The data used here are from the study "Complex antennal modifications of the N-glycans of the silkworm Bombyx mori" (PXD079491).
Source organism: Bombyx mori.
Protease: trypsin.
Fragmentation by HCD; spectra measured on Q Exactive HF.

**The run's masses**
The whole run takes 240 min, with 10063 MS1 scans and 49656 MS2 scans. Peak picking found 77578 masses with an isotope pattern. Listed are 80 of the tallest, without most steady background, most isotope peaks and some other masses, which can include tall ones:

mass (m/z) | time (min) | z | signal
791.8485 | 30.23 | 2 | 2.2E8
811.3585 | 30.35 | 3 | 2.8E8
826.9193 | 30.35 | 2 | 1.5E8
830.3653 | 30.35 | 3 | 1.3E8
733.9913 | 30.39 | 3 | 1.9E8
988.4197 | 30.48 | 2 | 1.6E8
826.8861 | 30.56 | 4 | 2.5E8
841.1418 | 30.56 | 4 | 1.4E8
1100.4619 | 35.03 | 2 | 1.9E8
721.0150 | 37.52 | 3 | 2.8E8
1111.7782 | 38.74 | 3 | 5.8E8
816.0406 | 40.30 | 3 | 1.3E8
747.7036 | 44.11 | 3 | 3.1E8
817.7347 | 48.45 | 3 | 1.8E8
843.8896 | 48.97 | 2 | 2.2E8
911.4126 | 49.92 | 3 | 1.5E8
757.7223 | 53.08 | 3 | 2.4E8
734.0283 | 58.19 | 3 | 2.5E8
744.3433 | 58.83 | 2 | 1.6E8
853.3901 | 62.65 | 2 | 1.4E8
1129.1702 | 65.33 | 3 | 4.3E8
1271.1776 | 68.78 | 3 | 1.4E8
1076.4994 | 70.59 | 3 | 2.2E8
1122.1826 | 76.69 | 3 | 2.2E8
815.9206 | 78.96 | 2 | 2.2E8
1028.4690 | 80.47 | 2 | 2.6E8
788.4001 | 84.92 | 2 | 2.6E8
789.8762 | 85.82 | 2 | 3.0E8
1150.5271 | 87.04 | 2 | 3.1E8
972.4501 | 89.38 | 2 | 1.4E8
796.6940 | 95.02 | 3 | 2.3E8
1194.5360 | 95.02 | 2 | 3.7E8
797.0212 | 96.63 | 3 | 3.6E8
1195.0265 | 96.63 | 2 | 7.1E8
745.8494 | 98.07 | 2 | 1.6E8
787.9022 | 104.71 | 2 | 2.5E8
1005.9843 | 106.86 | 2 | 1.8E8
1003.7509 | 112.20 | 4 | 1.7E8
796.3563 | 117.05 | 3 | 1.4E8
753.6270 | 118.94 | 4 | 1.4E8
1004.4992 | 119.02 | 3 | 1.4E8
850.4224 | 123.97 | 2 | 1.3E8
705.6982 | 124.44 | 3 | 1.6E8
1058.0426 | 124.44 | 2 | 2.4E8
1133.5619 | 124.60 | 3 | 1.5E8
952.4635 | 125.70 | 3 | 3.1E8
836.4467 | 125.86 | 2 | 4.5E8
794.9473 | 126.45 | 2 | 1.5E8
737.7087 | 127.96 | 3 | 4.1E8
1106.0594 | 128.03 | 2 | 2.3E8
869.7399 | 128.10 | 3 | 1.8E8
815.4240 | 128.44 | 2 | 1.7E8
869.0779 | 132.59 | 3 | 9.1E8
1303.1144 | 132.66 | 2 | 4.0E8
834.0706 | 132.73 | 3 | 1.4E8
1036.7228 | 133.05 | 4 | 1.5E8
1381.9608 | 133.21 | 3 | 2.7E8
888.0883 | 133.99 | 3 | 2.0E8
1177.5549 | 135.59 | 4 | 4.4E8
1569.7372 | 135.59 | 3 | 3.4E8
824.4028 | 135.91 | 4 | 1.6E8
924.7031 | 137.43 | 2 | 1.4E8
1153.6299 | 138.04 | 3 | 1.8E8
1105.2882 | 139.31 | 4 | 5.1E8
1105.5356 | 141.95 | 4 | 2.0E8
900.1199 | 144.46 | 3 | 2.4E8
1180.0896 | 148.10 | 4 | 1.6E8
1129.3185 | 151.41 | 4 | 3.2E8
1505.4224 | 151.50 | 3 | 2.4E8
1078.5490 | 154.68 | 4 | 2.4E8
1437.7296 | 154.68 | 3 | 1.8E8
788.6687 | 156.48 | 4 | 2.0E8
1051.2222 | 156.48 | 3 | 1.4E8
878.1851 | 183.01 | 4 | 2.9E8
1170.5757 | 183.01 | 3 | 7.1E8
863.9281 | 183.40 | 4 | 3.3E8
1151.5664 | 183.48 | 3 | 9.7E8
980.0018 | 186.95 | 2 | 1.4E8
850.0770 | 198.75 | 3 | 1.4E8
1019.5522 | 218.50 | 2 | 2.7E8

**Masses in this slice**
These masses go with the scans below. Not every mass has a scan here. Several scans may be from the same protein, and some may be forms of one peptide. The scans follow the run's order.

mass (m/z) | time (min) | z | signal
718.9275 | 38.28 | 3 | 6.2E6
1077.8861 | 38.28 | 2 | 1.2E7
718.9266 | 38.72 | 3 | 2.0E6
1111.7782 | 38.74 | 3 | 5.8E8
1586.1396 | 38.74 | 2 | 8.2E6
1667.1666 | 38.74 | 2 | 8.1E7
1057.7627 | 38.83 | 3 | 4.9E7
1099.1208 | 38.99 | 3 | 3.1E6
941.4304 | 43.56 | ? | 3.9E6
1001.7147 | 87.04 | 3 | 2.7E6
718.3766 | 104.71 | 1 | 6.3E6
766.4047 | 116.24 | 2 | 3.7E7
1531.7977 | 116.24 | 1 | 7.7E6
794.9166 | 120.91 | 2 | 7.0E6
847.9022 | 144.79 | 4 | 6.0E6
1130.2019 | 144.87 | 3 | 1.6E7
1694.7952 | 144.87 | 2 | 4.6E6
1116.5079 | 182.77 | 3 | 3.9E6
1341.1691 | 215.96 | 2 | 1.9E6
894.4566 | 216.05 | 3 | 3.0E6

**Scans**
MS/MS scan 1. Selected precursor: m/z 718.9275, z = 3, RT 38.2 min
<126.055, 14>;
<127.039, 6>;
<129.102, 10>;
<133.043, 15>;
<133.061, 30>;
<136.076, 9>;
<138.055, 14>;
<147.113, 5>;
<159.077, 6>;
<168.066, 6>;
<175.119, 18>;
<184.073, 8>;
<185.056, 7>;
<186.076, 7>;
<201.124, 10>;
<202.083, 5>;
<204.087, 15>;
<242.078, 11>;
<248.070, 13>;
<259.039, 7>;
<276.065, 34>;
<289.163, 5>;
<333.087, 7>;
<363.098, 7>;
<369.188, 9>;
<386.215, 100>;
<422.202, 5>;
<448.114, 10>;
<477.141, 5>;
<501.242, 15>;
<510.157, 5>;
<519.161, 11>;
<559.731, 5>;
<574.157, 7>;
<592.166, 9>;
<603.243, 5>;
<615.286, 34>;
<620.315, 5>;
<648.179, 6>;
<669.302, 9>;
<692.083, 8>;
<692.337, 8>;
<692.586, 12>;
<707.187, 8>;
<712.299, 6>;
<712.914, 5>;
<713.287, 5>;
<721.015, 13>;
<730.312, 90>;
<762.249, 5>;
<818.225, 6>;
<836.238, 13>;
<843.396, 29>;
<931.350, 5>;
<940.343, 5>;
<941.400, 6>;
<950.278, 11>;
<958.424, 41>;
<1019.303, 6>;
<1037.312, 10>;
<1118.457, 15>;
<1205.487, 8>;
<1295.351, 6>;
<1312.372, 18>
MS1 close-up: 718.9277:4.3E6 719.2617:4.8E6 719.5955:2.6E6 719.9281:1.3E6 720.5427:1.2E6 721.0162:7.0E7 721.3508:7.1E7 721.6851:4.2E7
Hits:
- DC[Carbamidomethyl]GDGSDENSC[Carbamidomethyl]DIDNDPNR, 99%
Matched peaks: 133.043 (Imm-C(cam)); 175.119 (y1); 184.073 (internal NS-H2O); 202.083 (internal NS); 248.070 (a2); 276.065 (b2); 289.163 (y2); 333.087 (b3); 363.098 (internal SC[Carbamidomethyl]D); 369.188 (y3-NH3); 386.215 (y3); 422.202 (y7^2+); 448.114 (b4); 477.141 (internal NSC[Carbamidomethyl]D); 501.242 (y4); 559.731 (y9^2+); 574.157 (b6-H2O); 592.166 (b6); 603.243 (y10^2+); 615.286 (y5); 712.299 (y6-H2O); 713.287 (y6-NH3); 730.312 (y6); 818.225 (b8-H2O); 836.238 (b8); 843.396 (y7); 931.350 (y17-H2O^2+); 941.400 (y8-NH3); 950.278 (b9); 958.424 (y8); 1019.303 (b10-H2O); 1037.312 (b10); 1118.457 (y9); 1205.487 (y10); 1295.351 (b12-NH3); 1312.372 (b12)

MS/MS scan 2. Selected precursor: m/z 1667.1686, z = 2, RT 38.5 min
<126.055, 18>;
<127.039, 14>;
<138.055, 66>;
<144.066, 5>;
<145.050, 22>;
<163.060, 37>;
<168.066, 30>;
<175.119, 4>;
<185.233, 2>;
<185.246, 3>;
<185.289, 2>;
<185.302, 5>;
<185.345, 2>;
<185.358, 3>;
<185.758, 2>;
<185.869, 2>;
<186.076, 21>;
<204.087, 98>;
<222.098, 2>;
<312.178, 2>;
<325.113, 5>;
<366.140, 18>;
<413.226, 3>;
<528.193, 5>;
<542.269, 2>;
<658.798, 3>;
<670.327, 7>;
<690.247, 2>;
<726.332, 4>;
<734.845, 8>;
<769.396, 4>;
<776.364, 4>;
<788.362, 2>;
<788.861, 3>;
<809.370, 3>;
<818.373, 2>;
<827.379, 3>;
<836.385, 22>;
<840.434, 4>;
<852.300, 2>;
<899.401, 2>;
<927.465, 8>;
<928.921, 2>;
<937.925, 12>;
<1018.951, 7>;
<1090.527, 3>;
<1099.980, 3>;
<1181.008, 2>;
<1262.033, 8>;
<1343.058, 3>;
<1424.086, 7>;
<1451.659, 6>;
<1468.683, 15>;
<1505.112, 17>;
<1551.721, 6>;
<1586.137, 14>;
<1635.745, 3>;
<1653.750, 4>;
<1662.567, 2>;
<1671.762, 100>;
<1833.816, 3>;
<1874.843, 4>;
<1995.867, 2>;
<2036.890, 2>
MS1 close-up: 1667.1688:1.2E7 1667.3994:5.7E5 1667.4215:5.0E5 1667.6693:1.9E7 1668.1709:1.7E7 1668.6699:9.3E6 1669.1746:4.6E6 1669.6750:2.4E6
Hits:
- YTN[Glycan:HexNAc2Hex9]YSAVQETHR, 90%
Matched peaks: 138.055 (HexNAc fragment); 144.066 (HexNAc fragment); 168.066 (HexNAc-2H2O); 175.119 (y1); 186.076 (HexNAc-H2O); 204.087 (HexNAc); 312.178 (y2); 366.140 (HexHexNAc); 413.226 (y3); 528.193 (Hex2HexNAc); 542.269 (y4); 670.327 (y5); 734.845 (Y0^2+); 769.396 (y6); 836.385 (Y1^2+); 840.434 (y7); 927.465 (y8); 937.925 (Y2^2+); 1018.951 (Y3^2+); 1090.527 (y9); 1099.980 (Y4^2+); 1181.008 (Y5^2+); 1468.683 (Y0); 1671.762 (Y1); 1874.843 (Y2); 2036.890 (Y3)

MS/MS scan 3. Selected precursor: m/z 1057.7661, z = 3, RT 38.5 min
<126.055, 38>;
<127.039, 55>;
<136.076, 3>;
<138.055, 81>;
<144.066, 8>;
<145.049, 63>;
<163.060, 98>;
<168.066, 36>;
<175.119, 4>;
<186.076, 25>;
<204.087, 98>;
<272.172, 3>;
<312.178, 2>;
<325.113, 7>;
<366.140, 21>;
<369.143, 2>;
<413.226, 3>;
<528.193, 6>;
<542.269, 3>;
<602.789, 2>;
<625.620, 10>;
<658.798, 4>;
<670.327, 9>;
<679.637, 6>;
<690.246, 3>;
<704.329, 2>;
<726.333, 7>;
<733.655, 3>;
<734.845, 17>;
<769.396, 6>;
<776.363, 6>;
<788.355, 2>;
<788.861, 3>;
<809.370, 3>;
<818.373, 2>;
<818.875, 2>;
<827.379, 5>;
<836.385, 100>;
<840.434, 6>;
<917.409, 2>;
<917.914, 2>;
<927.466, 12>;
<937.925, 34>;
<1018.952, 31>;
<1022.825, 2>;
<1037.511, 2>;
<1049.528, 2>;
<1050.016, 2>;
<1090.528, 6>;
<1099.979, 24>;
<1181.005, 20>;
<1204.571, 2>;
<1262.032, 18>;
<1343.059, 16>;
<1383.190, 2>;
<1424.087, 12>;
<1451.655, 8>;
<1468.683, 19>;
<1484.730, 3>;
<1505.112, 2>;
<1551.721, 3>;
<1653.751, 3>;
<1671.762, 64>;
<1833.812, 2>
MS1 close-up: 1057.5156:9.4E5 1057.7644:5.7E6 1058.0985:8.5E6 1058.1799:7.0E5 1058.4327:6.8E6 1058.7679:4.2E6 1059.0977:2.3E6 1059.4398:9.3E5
Hits:
- YTN[Glycan:HexNAc2Hex8]YSAVQETHR, 90%
Matched peaks: 136.076 (Imm-Y); 138.055 (HexNAc fragment); 144.066 (HexNAc fragment); 168.066 (HexNAc-2H2O); 175.119 (y1); 186.076 (HexNAc-H2O); 204.087 (HexNAc); 312.178 (y2); 366.140 (HexHexNAc); 413.226 (y3); 528.193 (Hex2HexNAc); 542.269 (y4); 602.789 (y10^2+); 625.620 (Y2^3+); 670.327 (y5); 679.637 (Y3^3+); 733.655 (Y4^3+); 734.845 (Y0^2+); 769.396 (y6); 836.385 (Y1^2+); 840.434 (y7); 927.466 (y8); 937.925 (Y2^2+); 1018.952 (Y3^2+); 1090.528 (y9); 1099.979 (Y4^2+); 1181.005 (Y5^2+); 1204.571 (y10); 1468.683 (Y0); 1671.762 (Y1)

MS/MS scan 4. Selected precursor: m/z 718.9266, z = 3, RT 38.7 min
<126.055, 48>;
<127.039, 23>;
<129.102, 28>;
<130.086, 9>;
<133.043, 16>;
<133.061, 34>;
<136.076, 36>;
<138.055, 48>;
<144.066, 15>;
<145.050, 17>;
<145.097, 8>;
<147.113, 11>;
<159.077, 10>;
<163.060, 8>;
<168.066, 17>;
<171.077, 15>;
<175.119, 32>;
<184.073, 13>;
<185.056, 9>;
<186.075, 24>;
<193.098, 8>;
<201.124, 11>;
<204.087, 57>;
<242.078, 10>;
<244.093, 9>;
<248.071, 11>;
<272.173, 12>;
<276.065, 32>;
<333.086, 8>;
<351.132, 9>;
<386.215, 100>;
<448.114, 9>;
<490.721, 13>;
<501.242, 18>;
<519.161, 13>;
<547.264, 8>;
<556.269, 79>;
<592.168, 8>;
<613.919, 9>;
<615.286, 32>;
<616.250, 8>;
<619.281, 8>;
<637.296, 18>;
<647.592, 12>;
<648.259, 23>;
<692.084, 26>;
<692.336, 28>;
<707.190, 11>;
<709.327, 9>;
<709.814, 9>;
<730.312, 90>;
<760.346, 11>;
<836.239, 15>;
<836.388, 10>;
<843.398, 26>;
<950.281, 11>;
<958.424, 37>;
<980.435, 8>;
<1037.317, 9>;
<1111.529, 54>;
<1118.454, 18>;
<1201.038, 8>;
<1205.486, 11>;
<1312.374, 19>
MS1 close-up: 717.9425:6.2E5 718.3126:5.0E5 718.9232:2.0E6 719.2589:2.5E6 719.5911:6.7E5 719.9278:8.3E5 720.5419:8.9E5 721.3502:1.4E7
Same precursor as scan 1. The peaks in common include that scan's y3, y4, y5, y6, y7, y8, y9 and y10.
Hits:
- DC[Carbamidomethyl]GDGSDENSC[Carbamidomethyl]DIDNDPNR, 99%
Matched peaks: 133.043 (Imm-C(cam)); 175.119 (y1); 248.071 (a2); 276.065 (b2); 333.086 (b3); 386.215 (y3); 448.114 (b4); 501.242 (y4); 592.168 (b6); 615.286 (y5); 707.190 (b7); 730.312 (y6); 836.239 (b8); 843.398 (y7); 950.281 (b9); 958.424 (y8); 1037.317 (b10); 1118.454 (y9); 1205.486 (y10); 1312.374 (b12)

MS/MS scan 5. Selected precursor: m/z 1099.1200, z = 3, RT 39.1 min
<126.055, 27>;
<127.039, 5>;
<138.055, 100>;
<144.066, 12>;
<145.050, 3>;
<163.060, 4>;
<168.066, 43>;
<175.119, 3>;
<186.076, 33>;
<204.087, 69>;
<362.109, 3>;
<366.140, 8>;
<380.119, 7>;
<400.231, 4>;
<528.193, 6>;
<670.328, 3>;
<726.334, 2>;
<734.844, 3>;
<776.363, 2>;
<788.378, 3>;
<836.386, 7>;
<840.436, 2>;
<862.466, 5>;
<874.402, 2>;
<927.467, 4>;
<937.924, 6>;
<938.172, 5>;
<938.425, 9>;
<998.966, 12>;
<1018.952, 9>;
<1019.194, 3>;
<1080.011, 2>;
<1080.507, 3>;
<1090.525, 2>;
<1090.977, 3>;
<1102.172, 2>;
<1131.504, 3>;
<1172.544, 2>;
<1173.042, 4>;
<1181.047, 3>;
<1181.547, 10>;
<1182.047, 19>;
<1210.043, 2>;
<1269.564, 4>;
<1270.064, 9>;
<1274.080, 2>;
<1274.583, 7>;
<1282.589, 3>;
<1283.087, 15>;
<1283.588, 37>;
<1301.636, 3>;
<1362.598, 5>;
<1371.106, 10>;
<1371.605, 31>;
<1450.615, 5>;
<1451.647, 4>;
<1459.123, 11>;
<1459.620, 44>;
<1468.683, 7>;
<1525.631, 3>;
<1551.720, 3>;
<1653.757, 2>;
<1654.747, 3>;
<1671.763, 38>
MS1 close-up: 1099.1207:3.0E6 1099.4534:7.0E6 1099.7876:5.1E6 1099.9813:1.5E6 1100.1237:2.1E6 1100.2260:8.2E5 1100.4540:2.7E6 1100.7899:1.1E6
Hits:
- YTN[Glycan:HexNAc5Hex5]YSAVQETHR selected as M+1, 90%
Matched peaks: 138.055 (HexNAc fragment); 144.066 (HexNAc fragment); 168.066 (HexNAc-2H2O); 175.119 (y1); 186.076 (HexNAc-H2O); 204.087 (HexNAc); 366.140 (HexHexNAc); 528.193 (Hex2HexNAc); 670.328 (y5); 734.844 (Y0^2+); 836.386 (Y1^2+); 840.436 (y7); 927.467 (y8); 937.924 (Y2^2+); 938.425 (Y2^2+ 13C); 1018.952 (Y3^2+); 1090.525 (y9); 1468.683 (Y0); 1671.763 (Y1)

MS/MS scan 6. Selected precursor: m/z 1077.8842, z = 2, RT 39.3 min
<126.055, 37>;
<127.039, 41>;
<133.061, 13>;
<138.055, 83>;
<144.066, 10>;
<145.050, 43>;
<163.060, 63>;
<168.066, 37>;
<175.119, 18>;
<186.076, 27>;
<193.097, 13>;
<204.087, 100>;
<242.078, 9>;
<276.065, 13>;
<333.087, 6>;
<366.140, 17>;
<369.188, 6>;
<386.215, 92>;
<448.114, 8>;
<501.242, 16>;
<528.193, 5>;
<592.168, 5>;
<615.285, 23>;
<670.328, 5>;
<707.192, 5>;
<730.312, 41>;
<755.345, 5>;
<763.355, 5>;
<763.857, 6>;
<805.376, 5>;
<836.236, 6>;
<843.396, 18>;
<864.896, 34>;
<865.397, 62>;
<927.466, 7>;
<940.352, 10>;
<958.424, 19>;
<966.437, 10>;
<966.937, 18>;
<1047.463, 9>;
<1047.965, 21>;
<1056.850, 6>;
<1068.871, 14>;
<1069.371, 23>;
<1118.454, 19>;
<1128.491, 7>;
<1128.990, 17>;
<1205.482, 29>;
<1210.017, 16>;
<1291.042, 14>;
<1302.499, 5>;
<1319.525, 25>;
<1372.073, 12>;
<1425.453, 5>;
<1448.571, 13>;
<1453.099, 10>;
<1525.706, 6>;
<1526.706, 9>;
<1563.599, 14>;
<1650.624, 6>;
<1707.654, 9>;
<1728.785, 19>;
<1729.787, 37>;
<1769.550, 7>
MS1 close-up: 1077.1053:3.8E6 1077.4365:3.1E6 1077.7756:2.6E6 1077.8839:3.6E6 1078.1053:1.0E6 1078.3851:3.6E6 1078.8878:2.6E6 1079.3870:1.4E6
The same neutral mass as scan 4, in a different charge state. Shared peaks include that scan's y3, y4, y5, y6, y7, y8, y9 and y10.
Hits:
- DC[Carbamidomethyl]GDGSDENSC[Carbamidomethyl]DIDNDPNR, 99%
Matched peaks: 175.119 (y1); 276.065 (b2); 333.087 (b3); 369.188 (y3-NH3); 386.215 (y3); 448.114 (b4); 501.242 (y4); 592.168 (b6); 615.285 (y5); 707.192 (b7); 730.312 (y6); 836.236 (b8); 843.396 (y7); 940.352 (y17^2+); 958.424 (y8); 1068.871 (parent-H2O^2+); 1069.371 (parent-NH3^2+); 1118.454 (y9); 1205.482 (y10); 1302.499 (y11-NH3); 1319.525 (y11); 1425.453 (b13); 1448.571 (y12); 1563.599 (y13); 1650.624 (y14); 1707.654 (y15); 1769.550 (b16)

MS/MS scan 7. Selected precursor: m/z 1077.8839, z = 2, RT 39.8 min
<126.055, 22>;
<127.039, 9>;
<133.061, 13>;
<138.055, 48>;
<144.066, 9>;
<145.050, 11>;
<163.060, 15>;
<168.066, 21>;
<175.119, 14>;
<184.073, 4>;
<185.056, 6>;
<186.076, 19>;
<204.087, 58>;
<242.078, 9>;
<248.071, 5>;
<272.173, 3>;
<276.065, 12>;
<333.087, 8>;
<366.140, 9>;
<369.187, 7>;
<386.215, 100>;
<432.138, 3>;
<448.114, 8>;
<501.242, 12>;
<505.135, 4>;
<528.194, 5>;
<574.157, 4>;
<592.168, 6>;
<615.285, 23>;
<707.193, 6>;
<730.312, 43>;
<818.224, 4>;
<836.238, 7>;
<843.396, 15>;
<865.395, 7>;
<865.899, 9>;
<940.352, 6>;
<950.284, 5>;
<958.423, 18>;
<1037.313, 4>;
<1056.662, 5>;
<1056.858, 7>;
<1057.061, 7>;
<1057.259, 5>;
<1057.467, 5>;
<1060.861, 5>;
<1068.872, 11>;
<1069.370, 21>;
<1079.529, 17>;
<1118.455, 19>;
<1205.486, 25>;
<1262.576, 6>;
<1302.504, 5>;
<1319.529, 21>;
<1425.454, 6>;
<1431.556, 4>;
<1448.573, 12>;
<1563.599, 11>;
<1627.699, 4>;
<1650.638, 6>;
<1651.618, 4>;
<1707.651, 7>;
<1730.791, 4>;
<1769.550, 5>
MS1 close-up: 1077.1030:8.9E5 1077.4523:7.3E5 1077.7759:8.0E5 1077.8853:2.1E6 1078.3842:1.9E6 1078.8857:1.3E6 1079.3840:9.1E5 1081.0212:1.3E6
Same precursor as scan 6. Shared peaks include that scan's y9, y10, y11, y12, y13, y14, y15 and y17^2+.
Hits:
- DC[Carbamidomethyl]GDGSDENSC[Carbamidomethyl]DIDNDPNR, 99%
Matched peaks: 175.119 (y1); 248.071 (a2); 276.065 (b2); 333.087 (b3); 369.187 (y3-NH3); 386.215 (y3); 448.114 (b4); 501.242 (y4); 505.135 (b5); 574.157 (b6-H2O); 592.168 (b6); 615.285 (y5); 707.193 (b7); 730.312 (y6); 818.224 (b8-H2O); 836.238 (b8); 843.396 (y7); 940.352 (y17^2+); 950.284 (b9); 958.423 (y8); 1037.313 (b10); 1068.872 (parent-H2O^2+); 1069.370 (parent-NH3^2+); 1118.455 (y9); 1205.486 (y10); 1302.504 (y11-NH3); 1319.529 (y11); 1425.454 (b13); 1431.556 (y12-NH3); 1448.573 (y12); 1563.599 (y13); 1650.638 (y14); 1707.651 (y15); 1769.550 (b16)

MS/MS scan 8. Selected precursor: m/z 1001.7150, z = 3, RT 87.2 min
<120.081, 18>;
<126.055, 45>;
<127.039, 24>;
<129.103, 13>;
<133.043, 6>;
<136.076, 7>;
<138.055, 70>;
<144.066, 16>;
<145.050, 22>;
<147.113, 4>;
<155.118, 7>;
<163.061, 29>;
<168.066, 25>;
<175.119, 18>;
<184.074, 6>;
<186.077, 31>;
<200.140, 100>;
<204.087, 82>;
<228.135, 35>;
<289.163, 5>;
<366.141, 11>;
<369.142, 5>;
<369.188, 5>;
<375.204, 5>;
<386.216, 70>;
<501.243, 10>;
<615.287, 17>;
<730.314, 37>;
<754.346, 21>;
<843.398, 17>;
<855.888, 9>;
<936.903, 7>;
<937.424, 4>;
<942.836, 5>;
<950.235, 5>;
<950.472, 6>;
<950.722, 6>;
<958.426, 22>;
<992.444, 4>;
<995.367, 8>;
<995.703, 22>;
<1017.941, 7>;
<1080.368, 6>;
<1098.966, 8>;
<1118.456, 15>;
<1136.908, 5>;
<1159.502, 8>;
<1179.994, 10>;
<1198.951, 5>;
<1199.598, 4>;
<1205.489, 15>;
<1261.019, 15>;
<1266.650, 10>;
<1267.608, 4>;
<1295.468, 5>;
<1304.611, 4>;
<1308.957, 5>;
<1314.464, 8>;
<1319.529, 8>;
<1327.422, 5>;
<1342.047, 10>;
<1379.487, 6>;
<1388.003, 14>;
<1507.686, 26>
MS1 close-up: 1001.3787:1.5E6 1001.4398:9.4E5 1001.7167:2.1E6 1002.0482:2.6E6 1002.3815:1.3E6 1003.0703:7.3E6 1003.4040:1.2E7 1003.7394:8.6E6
Compared with scan 1, this peptide measures about 848.36 Da heavier. The peaks in common include scan 1's y3, y4, y5, y6, y7, y8, y9 and y10.
Hits:
- LFC[Carbamidomethyl]NGEKDC[Carbamidomethyl]GDGSDENSC[Carbamidomethyl]DIDNDPNR, 90%
Matched peaks: 120.081 (Imm-F); 133.043 (Imm-C(cam)); 175.119 (y1); 289.163 (y2); 369.188 (y3-NH3); 386.216 (y3); 501.243 (y4); 615.287 (y5); 730.314 (y6); 843.398 (y7); 958.426 (y8); 1118.456 (y9); 1205.489 (y10); 1319.529 (y11)

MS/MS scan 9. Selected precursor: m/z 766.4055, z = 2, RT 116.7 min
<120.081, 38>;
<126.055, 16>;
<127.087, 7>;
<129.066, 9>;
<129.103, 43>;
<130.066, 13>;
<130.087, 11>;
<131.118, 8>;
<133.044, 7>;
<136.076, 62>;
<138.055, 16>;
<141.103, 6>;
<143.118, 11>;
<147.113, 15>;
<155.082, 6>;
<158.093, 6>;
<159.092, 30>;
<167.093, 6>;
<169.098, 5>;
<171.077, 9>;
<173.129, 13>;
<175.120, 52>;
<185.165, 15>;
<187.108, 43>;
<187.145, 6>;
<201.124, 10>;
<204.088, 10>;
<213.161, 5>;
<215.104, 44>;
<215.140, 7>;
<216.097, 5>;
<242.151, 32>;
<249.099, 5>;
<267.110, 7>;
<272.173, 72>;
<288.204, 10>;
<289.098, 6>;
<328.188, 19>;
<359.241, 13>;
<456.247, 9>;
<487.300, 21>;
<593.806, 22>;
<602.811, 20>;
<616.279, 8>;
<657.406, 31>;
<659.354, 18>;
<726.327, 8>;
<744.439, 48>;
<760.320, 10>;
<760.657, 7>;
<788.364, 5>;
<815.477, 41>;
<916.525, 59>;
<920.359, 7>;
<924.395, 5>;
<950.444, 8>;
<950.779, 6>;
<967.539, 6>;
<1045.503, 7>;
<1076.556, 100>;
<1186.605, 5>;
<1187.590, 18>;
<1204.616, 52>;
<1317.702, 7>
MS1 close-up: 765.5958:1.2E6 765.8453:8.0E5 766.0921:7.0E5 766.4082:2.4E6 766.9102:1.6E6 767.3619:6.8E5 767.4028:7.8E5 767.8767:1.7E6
Hits:
- DVIQC[Carbamidomethyl]TASGIQAIR, 99%
Matched peaks: 133.044 (Imm-C(cam)); 158.093 (y1-NH3); 175.120 (y1); 185.165 (internal VI-CO); 187.108 (a2); 213.161 (internal VI); 215.104 (b2); 216.097 (internal ASG); 242.151 (internal IQ); 288.204 (y2); 289.098 (internal QC[Carbamidomethyl]); 328.188 (b3); 359.241 (y3); 456.247 (b4); 487.300 (y4); 593.806 (y11-H2O^2+); 602.811 (y11^2+); 616.279 (b5); 657.406 (y6); 659.354 (y12^2+); 744.439 (y7); 788.364 (b7); 815.477 (y8); 916.525 (y9); 1045.503 (b10); 1076.556 (y10); 1186.605 (y11-H2O); 1187.590 (y11-NH3); 1204.616 (y11); 1317.702 (y12)

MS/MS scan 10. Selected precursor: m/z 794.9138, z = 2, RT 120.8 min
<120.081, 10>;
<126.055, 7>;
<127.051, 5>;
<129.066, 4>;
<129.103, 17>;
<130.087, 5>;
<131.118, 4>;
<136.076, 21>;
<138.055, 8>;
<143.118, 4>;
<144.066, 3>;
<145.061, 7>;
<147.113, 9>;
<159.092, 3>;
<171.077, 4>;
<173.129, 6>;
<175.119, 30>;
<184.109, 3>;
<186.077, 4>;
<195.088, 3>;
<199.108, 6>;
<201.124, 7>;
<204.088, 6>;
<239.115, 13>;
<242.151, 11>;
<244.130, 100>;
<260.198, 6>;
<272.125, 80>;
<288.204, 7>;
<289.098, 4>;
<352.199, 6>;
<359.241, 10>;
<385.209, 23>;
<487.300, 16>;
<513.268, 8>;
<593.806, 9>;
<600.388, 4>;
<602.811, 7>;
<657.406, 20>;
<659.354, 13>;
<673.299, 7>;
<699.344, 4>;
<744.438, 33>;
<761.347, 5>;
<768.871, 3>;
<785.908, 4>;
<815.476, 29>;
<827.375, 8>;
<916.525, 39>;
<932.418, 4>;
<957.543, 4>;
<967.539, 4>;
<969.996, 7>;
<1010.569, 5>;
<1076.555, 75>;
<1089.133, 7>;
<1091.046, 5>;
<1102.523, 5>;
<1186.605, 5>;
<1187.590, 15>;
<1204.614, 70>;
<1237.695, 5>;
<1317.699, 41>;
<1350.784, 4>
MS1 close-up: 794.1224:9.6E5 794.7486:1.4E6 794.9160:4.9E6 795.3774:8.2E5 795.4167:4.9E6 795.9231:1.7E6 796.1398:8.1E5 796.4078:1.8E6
Against scan 9, the neutral mass is about 57.02 Da heavier. Shared peaks include that scan's y7, y8, y9, y10, y11, y11^2+, y12 and y12^2+. Moved by the same mass: that scan's b2 to 272.125, b3 to 385.209, b4 to 513.268, b5 to 673.299, b10 to 1102.523.
Hits:
- [Carbamidomethyl]-DVIQC[Carbamidomethyl]TASGIQAIR, 60%
- D[Carbamidomethyl]VIQC[Carbamidomethyl]TASGIQAIR, 10%
- none of these, 30%
Matched peaks for the first candidate: 145.061 (a1); 175.119 (y1); 242.151 (internal IQ); 244.130 (a2); 272.125 (b2); 288.204 (y2); 289.098 (internal QC[Carbamidomethyl]); 359.241 (y3); 385.209 (b3); 487.300 (y4); 513.268 (b4); 593.806 (y11-H2O^2+); 600.388 (y5); 602.811 (y11^2+); 657.406 (y6); 659.354 (y12^2+); 673.299 (b5); 744.438 (y7); 785.908 (parent-H2O^2+); 815.476 (y8); 827.375 (b7-H2O); 916.525 (y9); 932.418 (b8); 1076.555 (y10); 1102.523 (b10); 1186.605 (y11-H2O); 1187.590 (y11-NH3); 1204.614 (y11); 1317.699 (y12)

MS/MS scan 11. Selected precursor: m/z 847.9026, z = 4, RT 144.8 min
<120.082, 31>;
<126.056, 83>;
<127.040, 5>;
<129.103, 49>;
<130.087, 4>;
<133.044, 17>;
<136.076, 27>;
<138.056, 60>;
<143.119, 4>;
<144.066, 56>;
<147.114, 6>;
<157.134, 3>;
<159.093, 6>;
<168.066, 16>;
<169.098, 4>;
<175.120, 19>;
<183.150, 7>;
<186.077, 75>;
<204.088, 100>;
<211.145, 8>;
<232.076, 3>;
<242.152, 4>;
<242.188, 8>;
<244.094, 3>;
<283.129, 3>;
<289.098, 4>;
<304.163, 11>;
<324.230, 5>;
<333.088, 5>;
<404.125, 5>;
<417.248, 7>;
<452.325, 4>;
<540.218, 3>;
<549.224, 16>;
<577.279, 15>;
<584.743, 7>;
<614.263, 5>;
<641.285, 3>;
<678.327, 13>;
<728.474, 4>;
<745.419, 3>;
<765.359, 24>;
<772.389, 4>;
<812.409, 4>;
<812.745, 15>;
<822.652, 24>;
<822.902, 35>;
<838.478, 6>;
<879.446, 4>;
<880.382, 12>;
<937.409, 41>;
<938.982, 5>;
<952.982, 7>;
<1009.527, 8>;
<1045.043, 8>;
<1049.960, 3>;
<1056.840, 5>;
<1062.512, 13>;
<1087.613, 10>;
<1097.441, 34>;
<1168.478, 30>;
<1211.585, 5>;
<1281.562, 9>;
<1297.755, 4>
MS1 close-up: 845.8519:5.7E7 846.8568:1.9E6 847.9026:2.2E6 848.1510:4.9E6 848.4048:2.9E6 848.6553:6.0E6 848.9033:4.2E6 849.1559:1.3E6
Hits:
- IKPLLYTEEPLC[Carbamidomethyl]QDGFLAC[Carbamidomethyl]GDSTC[Carbamidomethyl]IER with O-linked sugar of composition HexNAc1 (+203.079 Da) (unlocalised), 90%
Matched peaks: 120.082 (Imm-F); 133.044 (Imm-C(cam)); 136.076 (Imm-Y); 138.056 (HexNAc fragment); 144.066 (HexNAc fragment); 168.066 (HexNAc-2H2O); 175.120 (y1); 183.150 (internal PL-CO); 186.077 (HexNAc-H2O); 204.088 (HexNAc); 211.145 (internal PL); 232.076 (internal AC[Carbamidomethyl]); 242.188 (b2); 244.094 (internal QD); 289.098 (internal C[Carbamidomethyl]Q); 304.163 (y2); 324.230 (internal PLL); 333.088 (internal C[Carbamidomethyl]GD); 404.125 (internal C[Carbamidomethyl]QD); 417.248 (y3); 452.325 (b4); 540.218 (y9-H2O^2+); 549.224 (y9^2+); 577.279 (y4); 584.743 (y10^2+); 614.263 (internal PLC[Carbamidomethyl]QD); 641.285 (y11^2+); 678.327 (y5); 728.474 (b6); 765.359 (y6); 879.446 (b15^2+); 880.382 (y7); 937.409 (y8); 952.982 (b16^2+); 1009.527 (b17^2+); 1045.043 (b18^2+); 1049.960 (y18^2+); 1062.512 (Y0^3+); 1087.613 (b9); 1097.441 (y9); 1168.478 (y10); 1281.562 (y11); 1297.755 (b11)

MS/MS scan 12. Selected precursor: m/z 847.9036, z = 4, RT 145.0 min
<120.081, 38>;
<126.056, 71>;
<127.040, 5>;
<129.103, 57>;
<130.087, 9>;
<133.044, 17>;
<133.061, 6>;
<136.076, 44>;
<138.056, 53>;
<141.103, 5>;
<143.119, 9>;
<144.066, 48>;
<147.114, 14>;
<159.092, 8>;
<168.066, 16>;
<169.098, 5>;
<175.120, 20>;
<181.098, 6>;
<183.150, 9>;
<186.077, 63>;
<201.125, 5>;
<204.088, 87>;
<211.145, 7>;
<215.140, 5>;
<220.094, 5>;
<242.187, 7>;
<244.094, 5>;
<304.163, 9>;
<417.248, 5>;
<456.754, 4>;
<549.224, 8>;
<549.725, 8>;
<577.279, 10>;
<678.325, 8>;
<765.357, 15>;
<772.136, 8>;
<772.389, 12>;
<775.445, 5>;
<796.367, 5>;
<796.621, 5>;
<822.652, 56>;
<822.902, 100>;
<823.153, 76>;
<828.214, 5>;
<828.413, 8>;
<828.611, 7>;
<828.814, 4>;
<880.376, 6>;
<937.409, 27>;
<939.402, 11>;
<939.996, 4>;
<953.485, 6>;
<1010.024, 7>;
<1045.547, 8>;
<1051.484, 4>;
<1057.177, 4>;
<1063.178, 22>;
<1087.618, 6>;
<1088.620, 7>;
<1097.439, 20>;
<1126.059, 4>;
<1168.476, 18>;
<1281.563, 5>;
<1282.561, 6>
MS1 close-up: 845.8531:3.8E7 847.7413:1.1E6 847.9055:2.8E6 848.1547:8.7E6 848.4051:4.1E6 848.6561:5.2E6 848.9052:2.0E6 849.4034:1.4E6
Hits: unassigned

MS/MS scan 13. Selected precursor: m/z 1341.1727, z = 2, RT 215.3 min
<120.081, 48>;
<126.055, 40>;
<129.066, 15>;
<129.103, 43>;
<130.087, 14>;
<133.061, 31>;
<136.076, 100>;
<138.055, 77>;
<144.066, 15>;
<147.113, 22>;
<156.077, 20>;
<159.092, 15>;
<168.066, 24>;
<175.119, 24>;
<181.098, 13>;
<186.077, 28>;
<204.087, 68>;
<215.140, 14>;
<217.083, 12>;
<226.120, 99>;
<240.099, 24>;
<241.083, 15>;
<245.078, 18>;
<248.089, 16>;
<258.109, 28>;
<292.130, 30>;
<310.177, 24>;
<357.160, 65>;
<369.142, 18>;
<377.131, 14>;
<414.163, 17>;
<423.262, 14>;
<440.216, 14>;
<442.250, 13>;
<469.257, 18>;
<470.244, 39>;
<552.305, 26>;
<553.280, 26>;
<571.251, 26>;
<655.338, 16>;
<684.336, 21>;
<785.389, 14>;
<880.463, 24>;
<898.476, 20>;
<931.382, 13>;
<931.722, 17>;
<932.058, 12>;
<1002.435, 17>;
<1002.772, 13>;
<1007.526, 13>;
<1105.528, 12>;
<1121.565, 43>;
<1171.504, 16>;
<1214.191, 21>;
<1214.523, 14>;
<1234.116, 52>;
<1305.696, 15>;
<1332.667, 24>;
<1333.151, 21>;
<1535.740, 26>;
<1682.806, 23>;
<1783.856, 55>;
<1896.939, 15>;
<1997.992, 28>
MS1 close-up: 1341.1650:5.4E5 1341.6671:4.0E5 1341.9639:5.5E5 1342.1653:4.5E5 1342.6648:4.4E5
Hits:
- DVPQMITITFDDAINNNNIELYK, 99%
Matched peaks: 120.081 (Imm-F); 129.103 (y1-H2O); 130.087 (y1-NH3); 136.076 (Imm-Y); 147.113 (y1); 310.177 (y2); 357.160 (internal PQM); 423.262 (y3); 440.216 (b4); 470.244 (internal PQMI); 552.305 (y4); 571.251 (b5); 684.336 (b6); 785.389 (b7); 880.463 (b8-H2O); 898.476 (b8); 1007.526 (y8); 1121.565 (y9); 1234.116 (y21^2+); 1305.696 (y11); 1535.740 (y13); 1682.806 (y14); 1783.856 (y15); 1896.939 (y16); 1997.992 (y17)

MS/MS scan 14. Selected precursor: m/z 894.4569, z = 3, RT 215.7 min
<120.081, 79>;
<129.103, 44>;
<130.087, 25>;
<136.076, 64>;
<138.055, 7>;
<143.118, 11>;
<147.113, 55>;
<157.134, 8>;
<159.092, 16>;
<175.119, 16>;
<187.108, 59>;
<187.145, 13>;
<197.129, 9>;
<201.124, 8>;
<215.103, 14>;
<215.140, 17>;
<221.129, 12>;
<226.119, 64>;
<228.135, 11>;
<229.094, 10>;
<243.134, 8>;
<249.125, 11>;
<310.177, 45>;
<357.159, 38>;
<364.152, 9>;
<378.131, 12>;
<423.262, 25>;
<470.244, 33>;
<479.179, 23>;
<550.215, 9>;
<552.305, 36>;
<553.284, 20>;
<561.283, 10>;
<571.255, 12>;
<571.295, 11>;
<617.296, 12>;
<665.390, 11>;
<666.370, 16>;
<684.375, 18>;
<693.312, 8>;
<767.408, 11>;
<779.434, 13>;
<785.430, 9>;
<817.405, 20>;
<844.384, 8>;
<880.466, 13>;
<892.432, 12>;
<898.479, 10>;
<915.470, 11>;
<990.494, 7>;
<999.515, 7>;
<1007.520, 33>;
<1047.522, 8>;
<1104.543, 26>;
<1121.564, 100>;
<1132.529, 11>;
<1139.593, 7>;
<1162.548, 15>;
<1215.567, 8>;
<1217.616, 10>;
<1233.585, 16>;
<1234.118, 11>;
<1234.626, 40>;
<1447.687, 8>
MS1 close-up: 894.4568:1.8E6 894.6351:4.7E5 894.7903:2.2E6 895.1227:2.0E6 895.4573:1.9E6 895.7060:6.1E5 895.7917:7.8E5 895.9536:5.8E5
The same neutral mass as scan 13, at another charge and at about the same time. The peaks in common include that scan's b8, y1, y2, y3, y4, y8, y9 and y21^2+.
Hits:
- DVPQMITITFDDAINNNNIELYK, 99%
Matched peaks: 120.081 (Imm-F); 129.103 (y1-H2O); 130.087 (y1-NH3); 136.076 (Imm-Y); 147.113 (y1); 187.108 (a2); 187.145 (internal IT-CO); 197.129 (internal VP); 215.103 (b2); 215.140 (internal IT); 221.129 (internal TF-CO); 226.119 (internal PQ); 228.135 (internal IN); 229.094 (internal NN); 243.134 (internal IE); 249.125 (internal TF); 310.177 (y2); 357.159 (internal PQM); 364.152 (internal TFD); 378.131 (internal FDD); 423.262 (y3); 470.244 (internal PQMI); 479.179 (internal TFDD); 552.305 (y4); 561.283 (y9^2+); 571.255 (b5); 571.295 (internal PQMIT); 665.390 (y5); 684.375 (internal PQMITI); 779.434 (y6); 880.466 (b8-H2O); 892.432 (y15^2+); 898.479 (b8); 990.494 (y8-NH3); 999.515 (b9); 1007.520 (y8); 1047.522 (y18-NH3^2+); 1104.543 (y9-NH3); 1121.564 (y9); 1217.616 (y10-NH3); 1234.118 (y21^2+); 1447.687 (b13)

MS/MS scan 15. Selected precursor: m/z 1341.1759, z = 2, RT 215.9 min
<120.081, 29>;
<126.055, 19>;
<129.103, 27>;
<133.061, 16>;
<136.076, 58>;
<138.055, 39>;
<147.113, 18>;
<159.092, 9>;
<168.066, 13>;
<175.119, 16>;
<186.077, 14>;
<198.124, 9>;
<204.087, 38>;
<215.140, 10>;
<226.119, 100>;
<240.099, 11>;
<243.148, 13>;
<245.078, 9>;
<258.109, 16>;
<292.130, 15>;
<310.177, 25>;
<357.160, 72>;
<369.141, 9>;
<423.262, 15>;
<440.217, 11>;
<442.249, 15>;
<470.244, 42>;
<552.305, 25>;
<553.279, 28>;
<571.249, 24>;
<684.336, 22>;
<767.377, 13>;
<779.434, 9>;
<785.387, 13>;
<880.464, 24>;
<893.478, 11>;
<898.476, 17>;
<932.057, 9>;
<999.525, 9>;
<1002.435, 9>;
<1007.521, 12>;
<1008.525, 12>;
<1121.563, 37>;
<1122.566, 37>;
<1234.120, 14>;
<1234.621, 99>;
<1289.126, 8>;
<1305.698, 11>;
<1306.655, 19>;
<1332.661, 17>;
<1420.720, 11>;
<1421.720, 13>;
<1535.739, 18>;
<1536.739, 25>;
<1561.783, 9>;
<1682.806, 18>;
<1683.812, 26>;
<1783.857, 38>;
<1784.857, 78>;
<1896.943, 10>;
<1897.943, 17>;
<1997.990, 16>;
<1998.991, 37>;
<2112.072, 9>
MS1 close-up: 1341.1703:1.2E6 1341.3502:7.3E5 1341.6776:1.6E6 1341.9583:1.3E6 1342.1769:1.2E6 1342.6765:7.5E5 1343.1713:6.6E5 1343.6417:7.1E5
The same precursor as scan 13. Shared peaks include that scan's y9, y11, y13, y14, y15, y16, y17 and y21^2+.
Hits:
- DVPQMITITFDDAINNNNIELYK, 99%
Matched peaks: 120.081 (Imm-F); 129.103 (y1-H2O); 136.076 (Imm-Y); 147.113 (y1); 198.124 (internal PQ-CO); 215.140 (internal IT); 226.119 (internal PQ); 310.177 (y2); 357.160 (internal PQM); 423.262 (y3); 440.217 (b4); 470.244 (internal PQMI); 552.305 (y4); 684.336 (b6); 767.377 (b7-H2O); 779.434 (y6); 785.387 (b7); 880.464 (b8-H2O); 893.478 (y7); 898.476 (b8); 999.525 (b9); 1007.521 (y8); 1008.525 (y8 13C); 1121.563 (y9); 1122.566 (y9 13C); 1234.120 (y21^2+); 1305.698 (y11); 1332.661 (parent-NH3^2+); 1420.720 (y12); 1421.720 (y12 13C); 1535.739 (y13); 1536.739 (y13 13C); 1682.806 (y14); 1683.812 (y14 13C); 1783.857 (y15); 1784.857 (y15 13C); 1896.943 (y16); 1897.943 (y16 13C); 1997.990 (y17)

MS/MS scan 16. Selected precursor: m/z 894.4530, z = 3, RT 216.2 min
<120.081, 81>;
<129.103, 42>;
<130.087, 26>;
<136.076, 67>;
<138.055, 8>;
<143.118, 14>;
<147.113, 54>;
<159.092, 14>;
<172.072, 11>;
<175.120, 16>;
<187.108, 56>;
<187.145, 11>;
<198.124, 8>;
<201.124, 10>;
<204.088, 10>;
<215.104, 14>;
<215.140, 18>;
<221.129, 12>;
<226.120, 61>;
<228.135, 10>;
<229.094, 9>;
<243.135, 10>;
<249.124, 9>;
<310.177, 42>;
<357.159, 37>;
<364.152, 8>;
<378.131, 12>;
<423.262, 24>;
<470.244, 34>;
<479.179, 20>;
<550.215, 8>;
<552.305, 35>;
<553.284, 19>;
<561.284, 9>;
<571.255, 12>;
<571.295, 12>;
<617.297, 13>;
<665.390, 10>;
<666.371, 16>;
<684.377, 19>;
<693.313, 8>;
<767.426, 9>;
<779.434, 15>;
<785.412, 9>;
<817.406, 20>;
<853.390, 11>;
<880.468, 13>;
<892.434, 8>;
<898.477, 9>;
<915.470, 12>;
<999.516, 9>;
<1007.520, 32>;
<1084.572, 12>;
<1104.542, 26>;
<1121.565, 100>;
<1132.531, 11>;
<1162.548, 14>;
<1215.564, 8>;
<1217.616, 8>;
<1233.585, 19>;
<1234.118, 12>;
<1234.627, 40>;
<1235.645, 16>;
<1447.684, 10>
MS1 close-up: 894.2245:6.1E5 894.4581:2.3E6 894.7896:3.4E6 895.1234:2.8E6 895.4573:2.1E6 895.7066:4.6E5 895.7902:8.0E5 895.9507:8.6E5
The same neutral mass as scan 15, at another charge and at about the same time. Shared peaks include scan 15's y1, y2, y3, y4, y6, y8, y9 and y21^2+.
Hits:
- DVPQMITITFDDAINNNNIELYK, 99%
Matched peaks: 120.081 (Imm-F); 129.103 (y1-H2O); 130.087 (y1-NH3); 136.076 (Imm-Y); 147.113 (y1); 187.108 (a2); 187.145 (internal IT-CO); 198.124 (internal PQ-CO); 215.104 (b2); 215.140 (internal IT); 221.129 (internal TF-CO); 226.120 (internal PQ); 228.135 (internal IN); 229.094 (internal NN); 243.135 (internal IE); 249.124 (internal TF); 310.177 (y2); 357.159 (internal PQM); 364.152 (internal TFD); 378.131 (internal FDD); 423.262 (y3); 470.244 (internal PQMI); 479.179 (internal TFDD); 552.305 (y4); 561.284 (y9^2+); 571.255 (b5); 571.295 (internal PQMIT); 665.390 (y5); 684.377 (internal PQMITI); 779.434 (y6); 880.468 (b8-H2O); 892.434 (y15^2+); 898.477 (b8); 999.516 (b9); 1007.520 (y8); 1104.542 (y9-NH3); 1121.565 (y9); 1217.616 (y10-NH3); 1234.118 (y21^2+); 1447.684 (b13)

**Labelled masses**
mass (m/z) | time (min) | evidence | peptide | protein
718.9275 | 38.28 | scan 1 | DC[Carbamidomethyl]GDGSDENSC[Carbamidomethyl]DIDNDPNR | CDA1
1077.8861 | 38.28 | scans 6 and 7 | DC[Carbamidomethyl]GDGSDENSC[Carbamidomethyl]DIDNDPNR | CDA1
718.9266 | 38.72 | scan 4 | DC[Carbamidomethyl]GDGSDENSC[Carbamidomethyl]DIDNDPNR | CDA1
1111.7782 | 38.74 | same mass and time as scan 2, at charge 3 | YTN[Glycan:HexNAc2Hex9]YSAVQETHR | CDA1
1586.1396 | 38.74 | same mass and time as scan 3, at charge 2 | YTN[Glycan:HexNAc2Hex8]YSAVQETHR | CDA1
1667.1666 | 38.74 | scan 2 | YTN[Glycan:HexNAc2Hex9]YSAVQETHR | CDA1
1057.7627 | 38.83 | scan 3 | YTN[Glycan:HexNAc2Hex8]YSAVQETHR | CDA1
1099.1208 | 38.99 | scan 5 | YTN[Glycan:HexNAc5Hex5]YSAVQETHR selected as M+1 | CDA1
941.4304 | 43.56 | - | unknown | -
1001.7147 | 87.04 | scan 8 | LFC[Carbamidomethyl]NGEKDC[Carbamidomethyl]GDGSDENSC[Carbamidomethyl]DIDNDPNR | CDA1
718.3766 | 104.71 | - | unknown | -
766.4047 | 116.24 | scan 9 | DVIQC[Carbamidomethyl]TASGIQAIR | CDA1
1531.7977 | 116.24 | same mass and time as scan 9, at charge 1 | DVIQC[Carbamidomethyl]TASGIQAIR | CDA1
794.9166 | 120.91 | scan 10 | [Carbamidomethyl]-DVIQC[Carbamidomethyl]TASGIQAIR (uncertain) | CDA1, if the peptide is right
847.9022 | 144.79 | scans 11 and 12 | IKPLLYTEEPLC[Carbamidomethyl]QDGFLAC[Carbamidomethyl]GDSTC[Carbamidomethyl]IER with O-linked sugar of composition HexNAc1 (+203.079 Da) (unlocalised) | CDA1
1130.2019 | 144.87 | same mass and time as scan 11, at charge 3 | IKPLLYTEEPLC[Carbamidomethyl]QDGFLAC[Carbamidomethyl]GDSTC[Carbamidomethyl]IER plus O-linked sugar of composition HexNAc1 (+203.079 Da), site not determined | CDA1
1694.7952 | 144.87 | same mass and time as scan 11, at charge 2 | IKPLLYTEEPLC[Carbamidomethyl]QDGFLAC[Carbamidomethyl]GDSTC[Carbamidomethyl]IER plus O-linked sugar of composition HexNAc1 (+203.079 Da), site not determined | CDA1
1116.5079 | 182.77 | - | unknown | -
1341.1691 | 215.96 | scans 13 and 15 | DVPQMITITFDDAINNNNIELYK | CDA1
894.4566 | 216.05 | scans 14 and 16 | DVPQMITITFDDAINNNNIELYK | CDA1

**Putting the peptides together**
- Scans 1, 2, 3, 4, 5, 6, 7, 8, 9, 11, 13, 14, 15 and 16: 6 peptides of Chitin deacetylase 1 (CDA1, H9J9M0). These scans cover residues 66-79, 111-137, 139-164, 195-217 and 242-253 of its 539 residues. Scan 10 may belong here too.